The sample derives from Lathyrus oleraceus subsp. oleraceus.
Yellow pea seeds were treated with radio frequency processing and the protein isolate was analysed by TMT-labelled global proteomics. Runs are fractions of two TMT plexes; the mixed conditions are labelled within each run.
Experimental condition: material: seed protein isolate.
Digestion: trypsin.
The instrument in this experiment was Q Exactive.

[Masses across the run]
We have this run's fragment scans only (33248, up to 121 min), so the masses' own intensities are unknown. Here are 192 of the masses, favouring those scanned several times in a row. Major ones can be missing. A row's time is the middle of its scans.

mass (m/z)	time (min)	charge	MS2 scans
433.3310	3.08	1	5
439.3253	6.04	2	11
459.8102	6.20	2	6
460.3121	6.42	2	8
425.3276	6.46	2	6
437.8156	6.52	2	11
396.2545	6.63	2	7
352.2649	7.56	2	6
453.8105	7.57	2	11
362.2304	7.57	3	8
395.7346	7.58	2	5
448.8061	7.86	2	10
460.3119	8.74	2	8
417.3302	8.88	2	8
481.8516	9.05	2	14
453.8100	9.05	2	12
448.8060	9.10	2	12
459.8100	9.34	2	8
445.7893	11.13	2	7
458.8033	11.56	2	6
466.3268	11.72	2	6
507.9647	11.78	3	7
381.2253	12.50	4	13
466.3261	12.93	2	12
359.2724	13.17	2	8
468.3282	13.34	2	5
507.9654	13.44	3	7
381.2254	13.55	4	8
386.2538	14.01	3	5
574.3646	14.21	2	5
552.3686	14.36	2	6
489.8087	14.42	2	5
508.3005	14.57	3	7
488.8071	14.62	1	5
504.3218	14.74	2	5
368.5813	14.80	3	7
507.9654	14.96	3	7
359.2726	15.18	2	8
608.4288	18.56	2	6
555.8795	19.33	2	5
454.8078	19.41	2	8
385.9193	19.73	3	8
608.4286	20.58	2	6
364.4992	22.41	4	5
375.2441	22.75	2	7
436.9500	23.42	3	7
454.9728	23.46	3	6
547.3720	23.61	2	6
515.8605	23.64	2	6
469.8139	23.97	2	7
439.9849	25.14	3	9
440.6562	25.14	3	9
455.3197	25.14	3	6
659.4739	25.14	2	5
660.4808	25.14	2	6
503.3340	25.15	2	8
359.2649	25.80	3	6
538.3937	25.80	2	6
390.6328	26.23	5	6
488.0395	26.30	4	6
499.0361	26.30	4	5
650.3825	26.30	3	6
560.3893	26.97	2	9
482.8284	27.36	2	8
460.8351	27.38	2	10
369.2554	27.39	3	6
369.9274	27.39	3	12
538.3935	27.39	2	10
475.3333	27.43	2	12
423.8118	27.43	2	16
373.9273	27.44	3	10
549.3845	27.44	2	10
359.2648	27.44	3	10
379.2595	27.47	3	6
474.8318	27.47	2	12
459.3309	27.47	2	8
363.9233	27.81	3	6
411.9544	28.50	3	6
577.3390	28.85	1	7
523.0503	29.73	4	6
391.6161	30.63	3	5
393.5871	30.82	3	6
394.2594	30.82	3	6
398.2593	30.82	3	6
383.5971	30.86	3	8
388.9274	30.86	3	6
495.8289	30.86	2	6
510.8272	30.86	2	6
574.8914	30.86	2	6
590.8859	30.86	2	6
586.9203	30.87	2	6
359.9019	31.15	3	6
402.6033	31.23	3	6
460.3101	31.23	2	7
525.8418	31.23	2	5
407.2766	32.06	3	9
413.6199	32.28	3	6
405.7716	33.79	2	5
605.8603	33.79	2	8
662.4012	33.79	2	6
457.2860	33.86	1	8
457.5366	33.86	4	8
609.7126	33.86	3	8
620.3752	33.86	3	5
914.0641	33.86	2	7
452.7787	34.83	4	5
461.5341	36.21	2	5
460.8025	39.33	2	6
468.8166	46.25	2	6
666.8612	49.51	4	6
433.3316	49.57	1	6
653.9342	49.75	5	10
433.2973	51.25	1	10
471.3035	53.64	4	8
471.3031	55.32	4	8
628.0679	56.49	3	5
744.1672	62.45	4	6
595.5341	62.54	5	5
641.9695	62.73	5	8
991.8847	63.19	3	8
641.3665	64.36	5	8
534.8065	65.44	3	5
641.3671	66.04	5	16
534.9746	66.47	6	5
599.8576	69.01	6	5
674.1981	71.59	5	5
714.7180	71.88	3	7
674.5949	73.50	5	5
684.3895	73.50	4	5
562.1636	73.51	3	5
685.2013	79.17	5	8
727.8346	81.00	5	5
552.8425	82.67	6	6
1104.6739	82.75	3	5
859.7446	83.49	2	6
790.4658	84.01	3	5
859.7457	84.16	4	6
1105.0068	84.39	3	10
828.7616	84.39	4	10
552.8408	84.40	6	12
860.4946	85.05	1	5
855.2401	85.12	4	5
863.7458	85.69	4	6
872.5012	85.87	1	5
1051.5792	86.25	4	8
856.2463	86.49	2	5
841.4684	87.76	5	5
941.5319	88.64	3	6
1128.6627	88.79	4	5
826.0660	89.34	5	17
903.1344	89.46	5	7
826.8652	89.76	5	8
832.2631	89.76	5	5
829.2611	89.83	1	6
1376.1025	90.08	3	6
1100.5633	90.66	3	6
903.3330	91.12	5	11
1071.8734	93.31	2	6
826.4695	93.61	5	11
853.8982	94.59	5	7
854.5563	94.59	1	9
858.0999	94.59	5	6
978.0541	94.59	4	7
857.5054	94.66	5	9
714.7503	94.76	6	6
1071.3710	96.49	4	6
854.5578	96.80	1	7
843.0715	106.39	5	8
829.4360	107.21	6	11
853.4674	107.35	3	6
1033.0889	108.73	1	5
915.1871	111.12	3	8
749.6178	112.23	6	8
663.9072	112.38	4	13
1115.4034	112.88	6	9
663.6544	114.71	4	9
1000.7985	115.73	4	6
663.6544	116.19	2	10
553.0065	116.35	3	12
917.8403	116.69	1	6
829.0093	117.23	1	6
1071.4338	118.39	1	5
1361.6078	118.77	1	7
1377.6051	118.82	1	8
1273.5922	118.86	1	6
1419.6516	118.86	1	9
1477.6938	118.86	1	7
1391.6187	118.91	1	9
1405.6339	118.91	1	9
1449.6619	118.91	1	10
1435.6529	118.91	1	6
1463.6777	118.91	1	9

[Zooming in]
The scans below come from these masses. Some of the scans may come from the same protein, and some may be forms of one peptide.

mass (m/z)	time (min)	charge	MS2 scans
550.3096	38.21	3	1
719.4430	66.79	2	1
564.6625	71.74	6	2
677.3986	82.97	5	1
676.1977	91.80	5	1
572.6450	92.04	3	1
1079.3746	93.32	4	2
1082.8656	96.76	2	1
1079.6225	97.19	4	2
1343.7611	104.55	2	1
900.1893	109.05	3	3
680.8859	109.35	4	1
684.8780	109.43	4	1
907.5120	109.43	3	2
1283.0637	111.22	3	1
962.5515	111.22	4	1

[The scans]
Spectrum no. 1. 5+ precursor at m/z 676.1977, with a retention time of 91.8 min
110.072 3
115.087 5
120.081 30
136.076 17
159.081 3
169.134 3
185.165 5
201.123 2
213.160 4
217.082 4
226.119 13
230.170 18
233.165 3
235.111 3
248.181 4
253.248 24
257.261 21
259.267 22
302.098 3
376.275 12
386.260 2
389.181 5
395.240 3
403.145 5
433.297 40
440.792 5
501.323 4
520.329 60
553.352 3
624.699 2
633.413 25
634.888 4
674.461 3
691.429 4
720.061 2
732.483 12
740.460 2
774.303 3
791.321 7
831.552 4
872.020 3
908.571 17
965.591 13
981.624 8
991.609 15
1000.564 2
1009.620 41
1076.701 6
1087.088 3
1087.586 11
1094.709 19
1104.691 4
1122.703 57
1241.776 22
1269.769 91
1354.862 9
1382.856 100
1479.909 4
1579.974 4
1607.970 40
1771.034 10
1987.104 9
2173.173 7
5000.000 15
Interpretation: [TMT6plex]-SK[TMT6plex]PHTLFLPQYTDADFILVVLSGK[TMT6plex]
ID confidence: uncertain, 50%
Next best: [TMT6plex]-SK[TMT6plex]PHTIFLPQYTDADFILVVLSGK[TMT6plex] - uncertain, 50%
Fragment annotation, assuming the first: 110.072 = H immonium | 120.081 = F immonium | 136.076 = Y immonium | 185.165 = LV-CO internal | 201.123 = LS internal | 213.160 = LV internal | 217.082 = TD internal | 226.119 = PQ internal | 230.170 = whole tag | 302.098 = DAD internal | 376.275 = y1 | 386.260 = b3++ | 389.181 = PQY internal | 403.145 = TDAD internal | 433.297 = y2 | 520.329 = y3 | 624.699 = b12+++ | 633.413 = y4 | 674.461 = b2 | 732.483 = y5 | 740.460 = b9++ | 831.552 = y6 | 908.571 = b4 | 981.624 = a5 | 991.609 = b5-H2O | 1009.620 = b5 | 1087.088 = b15++ | 1094.709 = a6 | 1104.691 = b6-H2O | 1122.703 = b6 | 1241.776 = a7 | 1269.769 = b7 | 1354.862 = a8 | 1382.856 = b8 | 1479.909 = b9 | 1579.974 = a10 | 1607.970 = b10 | 1771.034 = b11 | 1987.104 = b13 | 2173.173 = b15

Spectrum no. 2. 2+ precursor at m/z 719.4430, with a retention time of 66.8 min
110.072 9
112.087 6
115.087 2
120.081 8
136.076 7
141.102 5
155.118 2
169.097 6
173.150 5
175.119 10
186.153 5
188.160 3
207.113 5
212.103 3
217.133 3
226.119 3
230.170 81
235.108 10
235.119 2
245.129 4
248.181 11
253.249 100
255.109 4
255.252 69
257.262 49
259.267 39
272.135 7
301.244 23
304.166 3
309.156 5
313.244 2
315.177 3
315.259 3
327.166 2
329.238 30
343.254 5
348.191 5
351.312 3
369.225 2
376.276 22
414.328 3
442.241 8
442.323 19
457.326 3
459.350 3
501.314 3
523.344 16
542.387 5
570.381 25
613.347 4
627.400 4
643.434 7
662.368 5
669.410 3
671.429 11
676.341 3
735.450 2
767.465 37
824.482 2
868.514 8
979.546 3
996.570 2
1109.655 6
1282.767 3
Interpretation: [TMT6plex]-VLQTPFFK[TMT6plex]
ID confidence: probable, 90%
Fragment annotation: 120.081 = F immonium | 230.170 = whole tag | 301.244 = a1 | 309.156 = QTP-H2O internal | 327.166 = QTP internal | 329.238 = b1 | 376.276 = y1 | 414.328 = a2 | 442.323 = b2 | 523.344 = y2 | 542.387 = a3 | 570.381 = b3 | 643.434 = a4 | 671.429 = b4 | 767.465 = y4 | 868.514 = y5 | 979.546 = y6-NH3 | 996.570 = y6 | 1109.655 = y7

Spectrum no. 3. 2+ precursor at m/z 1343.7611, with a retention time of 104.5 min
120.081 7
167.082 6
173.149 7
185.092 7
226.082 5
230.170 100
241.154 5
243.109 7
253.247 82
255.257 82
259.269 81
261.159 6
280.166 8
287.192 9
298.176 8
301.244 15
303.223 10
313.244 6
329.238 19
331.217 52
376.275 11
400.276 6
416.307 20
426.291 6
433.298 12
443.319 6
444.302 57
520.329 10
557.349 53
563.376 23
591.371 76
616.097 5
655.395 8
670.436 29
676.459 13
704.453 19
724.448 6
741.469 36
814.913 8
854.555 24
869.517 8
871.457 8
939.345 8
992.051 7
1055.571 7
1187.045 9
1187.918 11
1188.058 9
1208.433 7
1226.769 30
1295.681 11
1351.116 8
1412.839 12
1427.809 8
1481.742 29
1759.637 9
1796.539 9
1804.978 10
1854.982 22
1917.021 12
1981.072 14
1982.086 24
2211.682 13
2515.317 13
Interpretation: [+229.1629]-TLFLPQC[+45.9877]TDADFILVVLSGK[+229.1629] isolated at M+2
ID confidence: uncertain, 55%
Next best: another sequence or form - uncertain, 45%
Fragment annotation: 120.081 = F immonium | 230.170 = whole tag | 303.223 = a1 | 331.217 = b1 | 376.275 = y1 | 416.307 = a2 | 426.291 = b2-H2O | 433.298 = y2 | 444.302 = b2 | 520.329 = y3 | 563.376 = a3 | 591.371 = b3 | 676.459 = a4 | 704.453 = b4

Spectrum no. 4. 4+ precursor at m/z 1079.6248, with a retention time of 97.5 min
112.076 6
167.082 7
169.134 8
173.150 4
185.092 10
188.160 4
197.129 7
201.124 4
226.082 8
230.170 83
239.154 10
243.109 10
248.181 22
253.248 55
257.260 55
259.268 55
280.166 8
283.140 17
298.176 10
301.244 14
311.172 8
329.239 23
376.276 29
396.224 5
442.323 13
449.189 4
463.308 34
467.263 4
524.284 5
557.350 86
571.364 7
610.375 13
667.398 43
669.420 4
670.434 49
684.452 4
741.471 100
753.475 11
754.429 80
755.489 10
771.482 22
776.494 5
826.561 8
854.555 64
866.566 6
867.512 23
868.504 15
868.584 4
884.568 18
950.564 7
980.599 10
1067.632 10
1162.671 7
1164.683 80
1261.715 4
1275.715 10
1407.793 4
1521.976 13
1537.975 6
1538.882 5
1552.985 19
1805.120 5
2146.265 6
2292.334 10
Interpretation: [TMT6plex]-VLDLTIPVNK[TMT6plex]PGQLQSFLLSGTQNQPSLLSGFSK[TMT6plex] isolated at M+1
ID confidence: uncertain, 60%
Next best: [TMT6plex]-VLDLTIPVN[Deamidated]K[TMT6plex]PGQLQSFLLSGTQNQPSLLSGFSK[TMT6plex] - outside chance, 10%; [TMT6plex]-VLDLTIPVNK[TMT6plex]PGQLQSFLLSGTQN[Deamidated]QPSLLSGFSK[TMT6plex] - outside chance, 5%; another sequence or form - outside chance, 25%
Fragment annotation, assuming the first: 167.082 = PS-H2O internal | 169.134 = PV-CO internal | 185.092 = PS internal | 197.129 = PV internal | 201.124 = LS internal | 230.170 = whole tag | 243.109 = QN internal | 280.166 = PSL-H2O internal | 283.140 = PGQ internal | 298.176 = PSL internal | 301.244 = a1 | 311.172 = PVN internal | 329.239 = b1 | 376.276 = y1 | 396.224 = PGQL internal | 442.323 = b2 | 463.308 = y2 | 524.284 = PGQLQ internal | 557.350 = b3 | 610.375 = y3 | 667.398 = y4 | 670.434 = b4 | 753.475 = b5-H2O | 754.429 = y5 | 771.482 = b5 | 776.494 = b10++ | 867.512 = y6 | 884.568 = b6 | 980.599 = y7 | 1067.632 = y8 | 1164.683 = y9 | 1275.715 = y10-NH3 | 2292.334 = b17-NH3

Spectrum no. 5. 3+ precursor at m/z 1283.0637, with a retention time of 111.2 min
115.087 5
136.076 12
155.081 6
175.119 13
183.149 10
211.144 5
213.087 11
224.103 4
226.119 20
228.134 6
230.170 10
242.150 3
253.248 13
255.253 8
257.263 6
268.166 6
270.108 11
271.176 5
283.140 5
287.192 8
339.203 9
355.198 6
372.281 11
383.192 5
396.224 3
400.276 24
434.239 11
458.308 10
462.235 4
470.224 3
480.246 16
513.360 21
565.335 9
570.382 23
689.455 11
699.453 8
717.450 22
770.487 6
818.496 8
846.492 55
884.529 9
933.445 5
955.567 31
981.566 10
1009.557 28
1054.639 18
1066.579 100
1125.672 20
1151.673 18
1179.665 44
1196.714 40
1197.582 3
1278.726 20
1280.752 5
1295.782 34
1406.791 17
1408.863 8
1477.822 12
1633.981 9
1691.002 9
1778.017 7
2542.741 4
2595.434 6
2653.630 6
Interpretation: [TMT6plex]-GILGFEYGIVQAPLGPDISGPQLVAAVANAGALGLLR
ID confidence: secure, 99%
Fragment annotation: 136.076 = Y immonium | 155.081 = GP internal | 175.119 = y1 | 183.149 = PL-CO internal | 211.144 = PL internal | 213.087 = PD internal | 226.119 = PQ internal | 228.134 = VQ internal | 230.170 = whole tag | 242.150 = QL internal | 268.166 = PLG internal | 270.108 = GPD internal | 271.176 = y2-NH3 | 283.140 = GPQ internal | 287.192 = b1 | 339.203 = PQL internal | 355.198 = ISGP internal | 372.281 = a2 | 383.192 = LGPD internal | 396.224 = VQAP internal | 400.276 = b2 | 458.308 = y4 | 470.224 = PDISG internal | 480.246 = PLGPD internal | 513.360 = b3 | 570.382 = b4 | 689.455 = a5 | 699.453 = y7 | 717.450 = b5 | 770.487 = y8 | 818.496 = a6 | 846.492 = b6 | 884.529 = y9 | 955.567 = y10 | 981.566 = a7 | 1009.557 = b7 | 1054.639 = y11 | 1066.579 = b8 | 1125.672 = y12 | 1151.673 = a9 | 1179.665 = b9 | 1196.714 = y13 | 1278.726 = b10 | 1295.782 = y14 | 1406.791 = b11 | 1408.863 = y15 | 1477.822 = b12 | 1633.981 = y17 | 1691.002 = y18 | 1778.017 = y19

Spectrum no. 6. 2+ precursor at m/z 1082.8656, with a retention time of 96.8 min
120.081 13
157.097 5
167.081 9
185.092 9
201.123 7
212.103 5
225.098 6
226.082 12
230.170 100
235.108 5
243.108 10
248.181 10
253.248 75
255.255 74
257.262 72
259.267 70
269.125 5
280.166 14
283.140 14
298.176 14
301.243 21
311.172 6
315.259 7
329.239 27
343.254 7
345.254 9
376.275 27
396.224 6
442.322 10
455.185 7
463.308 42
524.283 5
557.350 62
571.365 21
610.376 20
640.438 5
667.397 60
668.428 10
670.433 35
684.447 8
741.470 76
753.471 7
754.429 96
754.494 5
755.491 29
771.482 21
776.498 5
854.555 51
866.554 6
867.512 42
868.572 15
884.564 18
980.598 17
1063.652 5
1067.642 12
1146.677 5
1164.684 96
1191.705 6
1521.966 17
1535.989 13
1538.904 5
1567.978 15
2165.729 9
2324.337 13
Interpretation: no peptide assigned

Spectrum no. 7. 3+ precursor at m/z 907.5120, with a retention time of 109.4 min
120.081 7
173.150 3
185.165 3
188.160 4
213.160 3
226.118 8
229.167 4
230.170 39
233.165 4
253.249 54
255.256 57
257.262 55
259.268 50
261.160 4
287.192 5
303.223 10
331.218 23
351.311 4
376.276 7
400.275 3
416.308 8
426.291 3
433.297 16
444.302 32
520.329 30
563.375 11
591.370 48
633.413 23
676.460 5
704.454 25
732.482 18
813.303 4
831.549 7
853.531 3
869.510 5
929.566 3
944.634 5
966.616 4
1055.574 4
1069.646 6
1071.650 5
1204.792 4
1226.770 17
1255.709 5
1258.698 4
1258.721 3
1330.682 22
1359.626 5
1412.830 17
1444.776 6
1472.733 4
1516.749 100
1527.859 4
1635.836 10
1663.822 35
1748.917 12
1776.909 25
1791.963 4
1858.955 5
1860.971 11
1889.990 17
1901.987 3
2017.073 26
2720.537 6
Interpretation: [TMT6plex]-TLFLPQYTDADFILVVLSGK[TMT6plex] plus a sodium ion in place of a proton (+21.982 Da), site not determined
ID confidence: uncertain, 45%
Next best: [TMT6plex]-TIFLPQYTDADFILVVLSGK[TMT6plex] with a sodium ion in place of a proton (+21.982 Da); the site is not settled - uncertain, 45%
Fragment annotation, assuming the first: 120.081 = F immonium | 185.165 = LV-CO internal | 213.160 = LV internal | 226.118 = PQ internal | 230.170 = whole tag | 233.165 = LF-CO internal | 261.160 = LF internal | 303.223 = a1 | 331.218 = b1 | 376.276 = y1 | 416.308 = a2 | 426.291 = b2-H2O | 433.297 = y2 | 444.302 = b2 | 520.329 = y3 | 563.375 = a3 | 591.370 = b3 | 633.413 = y4 | 676.460 = a4 | 704.454 = b4 | 732.482 = y5 | 831.549 = y6 | 929.566 = b6 | 944.634 = y7 | 1204.792 = y9 | 1412.830 = y11 | 1516.749 = b11 | 1527.859 = y12 | 1663.822 = b12 | 1748.917 = a13 | 1776.909 = b13 | 1791.963 = y14 | 1889.990 = b14 | 2017.073 = y16 | 2720.537 = p

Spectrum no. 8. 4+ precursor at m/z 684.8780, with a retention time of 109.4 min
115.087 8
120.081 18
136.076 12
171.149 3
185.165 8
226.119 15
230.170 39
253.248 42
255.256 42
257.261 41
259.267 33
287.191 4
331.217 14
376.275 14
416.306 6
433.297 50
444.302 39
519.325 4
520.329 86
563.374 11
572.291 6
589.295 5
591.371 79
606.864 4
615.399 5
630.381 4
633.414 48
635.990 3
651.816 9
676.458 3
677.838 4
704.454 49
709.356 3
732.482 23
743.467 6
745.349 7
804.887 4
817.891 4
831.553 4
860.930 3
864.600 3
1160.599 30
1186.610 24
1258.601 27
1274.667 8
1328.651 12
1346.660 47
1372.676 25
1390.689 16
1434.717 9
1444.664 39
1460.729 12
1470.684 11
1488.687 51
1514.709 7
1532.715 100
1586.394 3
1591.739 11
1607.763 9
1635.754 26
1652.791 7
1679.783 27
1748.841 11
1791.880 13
Interpretation: [TMT6plex]-TLFLPQYTDADFILVVLSGK[TMT6plex] with a calcium ion in place of two protons (+37.947 Da) (unlocalised)
ID confidence: uncertain, 45%
Next best: [TMT6plex]-TIFLPQYTDADFILVVLSGK[TMT6plex] + a calcium ion in place of two protons (+37.947 Da) (site open) - uncertain, 45%
Fragment annotation, assuming the first: 120.081 = F immonium | 136.076 = Y immonium | 226.119 = PQ internal | 230.170 = whole tag | 331.217 = b1 | 376.275 = y1 | 416.306 = a2 | 433.297 = y2 | 444.302 = b2 | 520.329 = y3 | 563.374 = a3 | 591.371 = b3 | 615.399 = y4-H2O | 633.414 = y4 | 676.458 = a4 | 704.454 = b4 | 732.482 = y5 | 831.553 = y6 | 1328.651 = b9-H2O | 1346.660 = b9 | 1514.709 = b11-H2O | 1532.715 = b11 | 1679.783 = b12

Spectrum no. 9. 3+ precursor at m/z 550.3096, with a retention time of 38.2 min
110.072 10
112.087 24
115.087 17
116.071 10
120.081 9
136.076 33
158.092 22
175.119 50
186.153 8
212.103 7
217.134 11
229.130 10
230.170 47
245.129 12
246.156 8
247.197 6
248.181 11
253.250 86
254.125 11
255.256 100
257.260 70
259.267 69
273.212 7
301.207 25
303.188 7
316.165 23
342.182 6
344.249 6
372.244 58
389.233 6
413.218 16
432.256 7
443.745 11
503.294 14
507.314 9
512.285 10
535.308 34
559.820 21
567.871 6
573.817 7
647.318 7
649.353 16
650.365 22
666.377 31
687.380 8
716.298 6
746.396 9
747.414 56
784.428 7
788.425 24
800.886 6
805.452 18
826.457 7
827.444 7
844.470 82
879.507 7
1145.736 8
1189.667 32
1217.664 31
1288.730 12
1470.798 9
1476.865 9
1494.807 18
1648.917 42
Interpretation: [TMT6plex]-AAYNRPPFAVSAR
ID confidence: secure, 99%
Fragment annotation: 112.087 = R-NH3 immonium | 120.081 = F immonium | 136.076 = Y immonium | 158.092 = y1-NH3 | 175.119 = y1 | 217.134 = PF-CO internal | 229.130 = y2-NH3 | 230.170 = whole tag | 245.129 = PF internal | 246.156 = y2 | 273.212 = a1 | 301.207 = b1 | 316.165 = y3-NH3 | 342.182 = PPF internal | 344.249 = a2 | 372.244 = b2 | 413.218 = PPFA internal | 432.256 = y4 | 503.294 = y5 | 507.314 = a3 | 512.285 = PPFAV internal | 535.308 = b3 | 573.817 = b8++ | 649.353 = b4 | 650.365 = y6 | 747.414 = y7 | 788.425 = b5-NH3 | 805.452 = b5 | 826.457 = y8-H2O | 827.444 = y8-NH3 | 844.470 = y8 | 1189.667 = a9 | 1217.664 = b9 | 1648.917 = p

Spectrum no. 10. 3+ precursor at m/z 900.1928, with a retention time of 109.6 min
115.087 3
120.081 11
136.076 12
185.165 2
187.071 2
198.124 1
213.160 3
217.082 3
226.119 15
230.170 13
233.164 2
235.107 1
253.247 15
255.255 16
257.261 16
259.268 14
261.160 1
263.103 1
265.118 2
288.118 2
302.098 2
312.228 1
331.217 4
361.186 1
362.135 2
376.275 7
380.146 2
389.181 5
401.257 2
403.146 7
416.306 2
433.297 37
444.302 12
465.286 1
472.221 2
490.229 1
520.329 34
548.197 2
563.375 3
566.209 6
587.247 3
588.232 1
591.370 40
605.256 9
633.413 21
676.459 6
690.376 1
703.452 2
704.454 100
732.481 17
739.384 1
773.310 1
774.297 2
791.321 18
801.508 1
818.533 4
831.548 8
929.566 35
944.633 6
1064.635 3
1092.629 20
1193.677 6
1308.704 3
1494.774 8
Interpretation: [TMT6plex]-TLFLPQYTDADFILVVLSGK[TMT6plex]
ID confidence: uncertain, 50%
Next best: [TMT6plex]-TIFLPQYTDADFILVVLSGK[TMT6plex] - uncertain, 50%
Fragment annotation, assuming the first: 120.081 = F immonium | 136.076 = Y immonium | 185.165 = LV-CO internal | 187.071 = DA internal | 198.124 = PQ-CO internal | 213.160 = LV internal | 217.082 = TD internal | 226.119 = PQ internal | 230.170 = whole tag | 233.164 = LF-CO internal | 235.107 = DF-CO internal | 261.160 = LF internal | 263.103 = DF internal | 265.118 = YT internal | 288.118 = TDA internal | 302.098 = DAD internal | 312.228 = LVV internal | 331.217 = b1 | 362.135 = YTD-H2O internal | 376.275 = y1 | 380.146 = YTD internal | 389.181 = PQY internal | 403.146 = TDAD internal | 416.306 = a2 | 433.297 = y2 | 444.302 = b2 | 490.229 = PQYT internal | 520.329 = y3 | 563.375 = a3 | 591.370 = b3 | 605.256 = PQYTD internal | 633.413 = y4 | 676.459 = a4 | 704.454 = b4 | 732.481 = y5 | 801.508 = b5 | 831.548 = y6 | 929.566 = b6 | 944.633 = y7 | 1064.635 = a7 | 1092.629 = b7 | 1193.677 = b8 | 1308.704 = b9 | 1494.774 = b11

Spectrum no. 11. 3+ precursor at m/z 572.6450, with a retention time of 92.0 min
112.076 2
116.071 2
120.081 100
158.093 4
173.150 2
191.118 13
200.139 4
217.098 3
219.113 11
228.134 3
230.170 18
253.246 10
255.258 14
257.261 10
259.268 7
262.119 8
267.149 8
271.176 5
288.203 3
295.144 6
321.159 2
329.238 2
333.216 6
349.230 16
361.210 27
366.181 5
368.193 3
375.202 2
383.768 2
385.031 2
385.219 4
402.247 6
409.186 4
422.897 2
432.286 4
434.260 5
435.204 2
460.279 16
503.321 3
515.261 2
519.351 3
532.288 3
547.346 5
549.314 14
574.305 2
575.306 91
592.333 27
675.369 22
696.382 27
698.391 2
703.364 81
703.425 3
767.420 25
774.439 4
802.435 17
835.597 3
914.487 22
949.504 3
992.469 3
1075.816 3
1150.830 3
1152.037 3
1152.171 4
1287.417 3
Interpretation: [TMT6plex]-MVDQVFAFFNLR
ID confidence: secure, 99%
Fragment annotation: 120.081 = F immonium | 158.093 = y1-NH3 | 191.118 = FA-CO internal | 200.139 = QV-CO internal | 219.113 = FA internal | 228.134 = QV internal | 230.170 = whole tag | 262.119 = FN internal | 267.149 = FF-CO internal | 271.176 = y2-NH3 | 288.203 = y2 | 295.144 = FF internal | 333.216 = a1 | 361.210 = b1 | 366.181 = FAF internal | 375.202 = QVF internal | 385.219 = y3-NH3 | 402.247 = y3 | 409.186 = FFN internal | 432.286 = a2 | 460.279 = b2 | 532.288 = y4-NH3 | 549.314 = y4 | 575.306 = b3 | 675.369 = a4 | 696.382 = y5 | 703.364 = b4 | 767.420 = y6 | 774.439 = a5 | 802.435 = b5 | 914.487 = y7 | 949.504 = b6

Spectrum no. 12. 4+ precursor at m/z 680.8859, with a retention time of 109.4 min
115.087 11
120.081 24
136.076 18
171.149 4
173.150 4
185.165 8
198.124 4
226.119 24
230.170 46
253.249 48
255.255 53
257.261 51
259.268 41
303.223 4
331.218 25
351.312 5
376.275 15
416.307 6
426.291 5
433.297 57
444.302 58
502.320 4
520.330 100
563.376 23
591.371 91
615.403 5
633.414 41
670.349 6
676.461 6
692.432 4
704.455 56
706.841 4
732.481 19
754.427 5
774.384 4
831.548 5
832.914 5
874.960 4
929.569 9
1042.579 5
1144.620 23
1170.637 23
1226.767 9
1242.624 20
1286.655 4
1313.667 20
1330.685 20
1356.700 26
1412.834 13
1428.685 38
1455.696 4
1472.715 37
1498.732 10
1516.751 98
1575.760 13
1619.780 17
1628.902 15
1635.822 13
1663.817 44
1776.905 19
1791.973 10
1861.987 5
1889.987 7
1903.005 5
Interpretation: [TMT6plex]-TLFLPQYTDADFILVVLSGK[TMT6plex] and a sodium ion in place of a proton (+21.982 Da), position not fixed by the fragments
ID confidence: uncertain, 45%
Next best: [TMT6plex]-TIFLPQYTDADFILVVLSGK[TMT6plex] plus a sodium ion in place of a proton (+21.982 Da), site not determined - uncertain, 45%
Fragment annotation, assuming the first: 120.081 = F immonium | 136.076 = Y immonium | 198.124 = PQ-CO internal | 226.119 = PQ internal | 230.170 = whole tag | 303.223 = a1 | 331.218 = b1 | 376.275 = y1 | 416.307 = a2 | 426.291 = b2-H2O | 433.297 = y2 | 444.302 = b2 | 502.320 = y3-H2O | 520.330 = y3 | 563.376 = a3 | 591.371 = b3 | 615.403 = y4-H2O | 633.414 = y4 | 676.461 = a4 | 704.455 = b4 | 732.481 = y5 | 831.548 = y6 | 929.569 = b6 | 1313.667 = b9-NH3 | 1330.685 = b9 | 1498.732 = b11-H2O | 1516.751 = b11 | 1628.902 = y13 | 1635.822 = a12 | 1663.817 = b12 | 1776.905 = b13 | 1791.973 = y14 | 1861.987 = a14 | 1889.987 = b14 | 1903.005 = y15-NH3

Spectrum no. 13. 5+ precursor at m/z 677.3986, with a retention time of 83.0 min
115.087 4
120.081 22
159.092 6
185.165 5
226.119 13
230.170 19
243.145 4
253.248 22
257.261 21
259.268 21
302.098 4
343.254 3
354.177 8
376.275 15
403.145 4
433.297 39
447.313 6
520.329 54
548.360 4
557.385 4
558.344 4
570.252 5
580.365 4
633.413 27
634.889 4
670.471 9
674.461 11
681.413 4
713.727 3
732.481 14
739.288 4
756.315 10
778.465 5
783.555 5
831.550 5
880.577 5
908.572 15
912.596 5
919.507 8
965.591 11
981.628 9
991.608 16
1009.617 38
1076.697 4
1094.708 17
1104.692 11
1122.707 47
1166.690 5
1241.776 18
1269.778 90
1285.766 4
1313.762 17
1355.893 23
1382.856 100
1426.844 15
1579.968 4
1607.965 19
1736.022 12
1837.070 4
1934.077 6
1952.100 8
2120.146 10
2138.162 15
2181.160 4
Interpretation: [+229.1629]-SK[+229.1629]PRTLFLPQC[+45.9877]TDADFILVVLSGK[+229.1629] isolated at M+1
ID confidence: probable, 85%
Next best: another sequence or form - outside chance, 15%
Fragment annotation: 120.081 = F immonium | 230.170 = whole tag | 376.275 = y1 | 433.297 = y2 | 520.329 = y3 | 633.413 = y4 | 674.461 = b2 | 732.481 = y5 | 831.550 = y6

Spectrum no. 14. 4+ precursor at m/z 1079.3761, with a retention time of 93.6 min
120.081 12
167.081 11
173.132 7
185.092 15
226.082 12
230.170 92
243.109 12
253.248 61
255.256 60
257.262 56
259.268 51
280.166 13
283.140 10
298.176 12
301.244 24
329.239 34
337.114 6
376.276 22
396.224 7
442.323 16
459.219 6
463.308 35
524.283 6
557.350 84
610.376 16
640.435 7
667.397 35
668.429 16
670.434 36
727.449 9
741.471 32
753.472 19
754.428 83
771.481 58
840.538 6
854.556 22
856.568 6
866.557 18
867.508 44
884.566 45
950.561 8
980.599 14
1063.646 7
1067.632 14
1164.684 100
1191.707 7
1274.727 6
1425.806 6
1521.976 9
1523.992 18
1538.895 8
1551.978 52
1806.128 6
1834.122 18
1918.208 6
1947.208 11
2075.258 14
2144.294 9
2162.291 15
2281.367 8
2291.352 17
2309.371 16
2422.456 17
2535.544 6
Interpretation: [TMT6plex]-VLDLTIPVNK[TMT6plex]PGQLQSFLLSGTQNQPSLLSGFSK[TMT6plex]
ID confidence: secure, 99%
Fragment annotation: 120.081 = F immonium | 167.081 = PS-H2O internal | 185.092 = PS internal | 230.170 = whole tag | 243.109 = QN internal | 280.166 = PSL-H2O internal | 283.140 = PGQ internal | 298.176 = PSL internal | 301.244 = a1 | 329.239 = b1 | 376.276 = y1 | 396.224 = PGQL internal | 442.323 = b2 | 463.308 = y2 | 524.283 = PGQLQ internal | 557.350 = b3 | 610.376 = y3 | 667.397 = y4 | 668.429 = PVNK[TMT6plex] internal | 670.434 = b4 | 753.472 = b5-H2O | 754.428 = y5 | 771.481 = b5 | 856.568 = a6 | 866.557 = b6-H2O | 867.508 = y6 | 884.566 = b6 | 980.599 = y7 | 1067.632 = y8 | 1164.684 = y9 | 1274.727 = y10-H2O | 1523.992 = a10 | 1551.978 = b10 | 1806.128 = a13 | 1834.122 = b13 | 1947.208 = b14 | 2075.258 = b15 | 2144.294 = b16-H2O | 2162.291 = b16 | 2281.367 = a17 | 2291.352 = b17-H2O | 2309.371 = b17 | 2422.456 = b18 | 2535.544 = b19

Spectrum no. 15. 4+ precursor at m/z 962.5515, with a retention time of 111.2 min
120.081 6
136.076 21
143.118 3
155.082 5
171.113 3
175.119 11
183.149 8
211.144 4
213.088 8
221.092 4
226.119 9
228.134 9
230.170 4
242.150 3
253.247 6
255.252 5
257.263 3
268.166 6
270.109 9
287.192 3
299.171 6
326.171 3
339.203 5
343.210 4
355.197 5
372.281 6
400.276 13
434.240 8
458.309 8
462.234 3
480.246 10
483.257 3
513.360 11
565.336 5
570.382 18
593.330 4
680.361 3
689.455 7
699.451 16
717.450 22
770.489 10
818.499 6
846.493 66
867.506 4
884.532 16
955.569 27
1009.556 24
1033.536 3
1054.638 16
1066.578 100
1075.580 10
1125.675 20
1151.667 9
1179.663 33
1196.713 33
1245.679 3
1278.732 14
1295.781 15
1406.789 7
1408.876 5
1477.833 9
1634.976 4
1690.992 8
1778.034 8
The same neutral mass as scan 5, in a different charge state and at about the same time. The peaks in common include that scan's y10, y11, y12, y13, y14, y15, y18 and y19.
Interpretation: [TMT6plex]-GILGFEYGIVQAPLGPDISGPQLVAAVANAGALGLLR
ID confidence: secure, 99%
Fragment annotation: 120.081 = F immonium | 136.076 = Y immonium | 143.118 = LG-CO internal | 155.082 = GP internal | 171.113 = LG internal | 175.119 = y1 | 183.149 = PL-CO internal | 211.144 = PL internal | 213.088 = PD internal | 221.092 = YG internal | 226.119 = PQ internal | 228.134 = VQ internal | 230.170 = whole tag | 242.150 = QL internal | 268.166 = PLG internal | 270.109 = GPD internal | 287.192 = b1 | 299.171 = VQA internal | 326.171 = PDI internal | 339.203 = PQL internal | 355.197 = ISGP internal | 372.281 = a2 | 400.276 = b2 | 458.309 = y4 | 480.246 = PLGPD internal | 513.360 = b3 | 570.382 = b4 | 593.330 = PLGPDI internal | 689.455 = a5 | 699.451 = y7 | 717.450 = b5 | 770.489 = y8 | 818.499 = a6 | 846.493 = b6 | 867.506 = y9-NH3 | 884.532 = y9 | 955.569 = y10 | 1009.556 = b7 | 1054.638 = y11 | 1066.578 = b8 | 1125.675 = y12 | 1151.667 = a9 | 1179.663 = b9 | 1196.713 = y13 | 1278.732 = b10 | 1295.781 = y14 | 1406.789 = b11 | 1408.876 = y15 | 1477.833 = b12 | 1690.992 = y18 | 1778.034 = y19

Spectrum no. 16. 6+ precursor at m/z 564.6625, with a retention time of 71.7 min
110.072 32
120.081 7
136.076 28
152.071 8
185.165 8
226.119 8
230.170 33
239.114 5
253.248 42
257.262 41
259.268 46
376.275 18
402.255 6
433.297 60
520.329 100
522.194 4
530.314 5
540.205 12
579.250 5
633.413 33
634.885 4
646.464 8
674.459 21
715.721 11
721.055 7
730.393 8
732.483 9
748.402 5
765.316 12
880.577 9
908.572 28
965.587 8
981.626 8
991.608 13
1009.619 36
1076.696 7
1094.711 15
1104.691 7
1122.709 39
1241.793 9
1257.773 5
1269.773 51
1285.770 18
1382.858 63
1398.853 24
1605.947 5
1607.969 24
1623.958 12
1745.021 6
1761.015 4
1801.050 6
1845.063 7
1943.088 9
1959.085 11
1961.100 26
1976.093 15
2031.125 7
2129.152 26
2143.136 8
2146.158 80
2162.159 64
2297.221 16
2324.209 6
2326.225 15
Interpretation: [+229.1629]-SK[+229.1629]PRTLFLPQC[+45.9877]TDADFILVVLSGK[+229.1629] isolated at M+1
ID confidence: probable, 90%
Fragment annotation: 120.081 = F immonium | 230.170 = whole tag | 376.275 = y1 | 433.297 = y2 | 520.329 = y3 | 633.413 = y4 | 646.464 = a2 | 674.459 = b2 | 732.483 = y5

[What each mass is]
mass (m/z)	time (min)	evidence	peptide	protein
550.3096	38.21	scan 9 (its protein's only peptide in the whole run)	[TMT6plex]-AAYNRPPFAVSAR	cytokinin dehydrogenase (A0A9D5ACI4) (rests on one peptide)
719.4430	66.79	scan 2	[TMT6plex]-VLQTPFFK[TMT6plex]	Uncharacterized protein (A0A9D5AJ26)
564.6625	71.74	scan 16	[+229.1629]-SK[+229.1629]PRTLFLPQC[+45.9877]TDADFILVVLSGK[+229.1629] isolated at M+1	a variant or close relative of vc-2
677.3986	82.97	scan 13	[+229.1629]-SK[+229.1629]PRTLFLPQC[+45.9877]TDADFILVVLSGK[+229.1629] isolated at M+1	a variant or close relative of vc-2
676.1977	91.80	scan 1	[TMT6plex]-SK[TMT6plex]PHTLFLPQYTDADFILVVLSGK[TMT6plex] (I or L uncertain)	a variant or close relative of vc-2
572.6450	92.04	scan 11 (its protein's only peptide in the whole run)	[TMT6plex]-MVDQVFAFFNLR	Fe2OG dioxygenase domain-containing protein (A0A9D4VLA9) (rests on one peptide)
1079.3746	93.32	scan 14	[TMT6plex]-VLDLTIPVNK[TMT6plex]PGQLQSFLLSGTQNQPSLLSGFSK[TMT6plex]	a variant or close relative of vc-2
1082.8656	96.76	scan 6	no label	-
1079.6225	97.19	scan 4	[TMT6plex]-VLDLTIPVNK[TMT6plex]PGQLQSFLLSGTQNQPSLLSGFSK[TMT6plex] isolated at M+1 (uncertain)	a variant or close relative of vc-2, if the peptide is right
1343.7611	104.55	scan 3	[+229.1629]-TLFLPQC[+45.9877]TDADFILVVLSGK[+229.1629] isolated at M+2 (uncertain)	a variant or close relative of vc-2, if the peptide is right
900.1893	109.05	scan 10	[TMT6plex]-TLFLPQYTDADFILVVLSGK[TMT6plex] (I or L uncertain)	a variant or close relative of vc-2
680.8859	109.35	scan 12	[TMT6plex]-TLFLPQYTDADFILVVLSGK[TMT6plex], carrying a sodium ion in place of a proton (+21.982 Da) at an undetermined site (I or L uncertain)	a variant or close relative of vc-2
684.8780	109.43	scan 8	[TMT6plex]-TLFLPQYTDADFILVVLSGK[TMT6plex] with a calcium ion in place of two protons (+37.947 Da) (unlocalised) (I or L uncertain)	a variant or close relative of vc-2
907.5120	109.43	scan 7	[TMT6plex]-TLFLPQYTDADFILVVLSGK[TMT6plex] with a sodium ion in place of a proton (+21.982 Da); the site is not settled (I or L uncertain)	a variant or close relative of vc-2
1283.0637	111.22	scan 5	[TMT6plex]-GILGFEYGIVQAPLGPDISGPQLVAAVANAGALGLLR	Uncharacterized protein (A0A9D5AJ26)
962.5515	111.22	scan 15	[TMT6plex]-GILGFEYGIVQAPLGPDISGPQLVAAVANAGALGLLR	Uncharacterized protein (A0A9D5AJ26)

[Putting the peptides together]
- Scans 1, 7, 8, 10, 12, 13, 14 and 16: 4 peptides of Vicilin 47k (vc-2, D3VNE2) or of its close relatives. Scans 3 and 4 may belong here too.
- Scans 2, 5 and 15: 2 peptides of Uncharacterized protein (KIW84_053655, A0A9D5AJ26). These scans cover residues 5-41 and 238-245 of its 330 residues.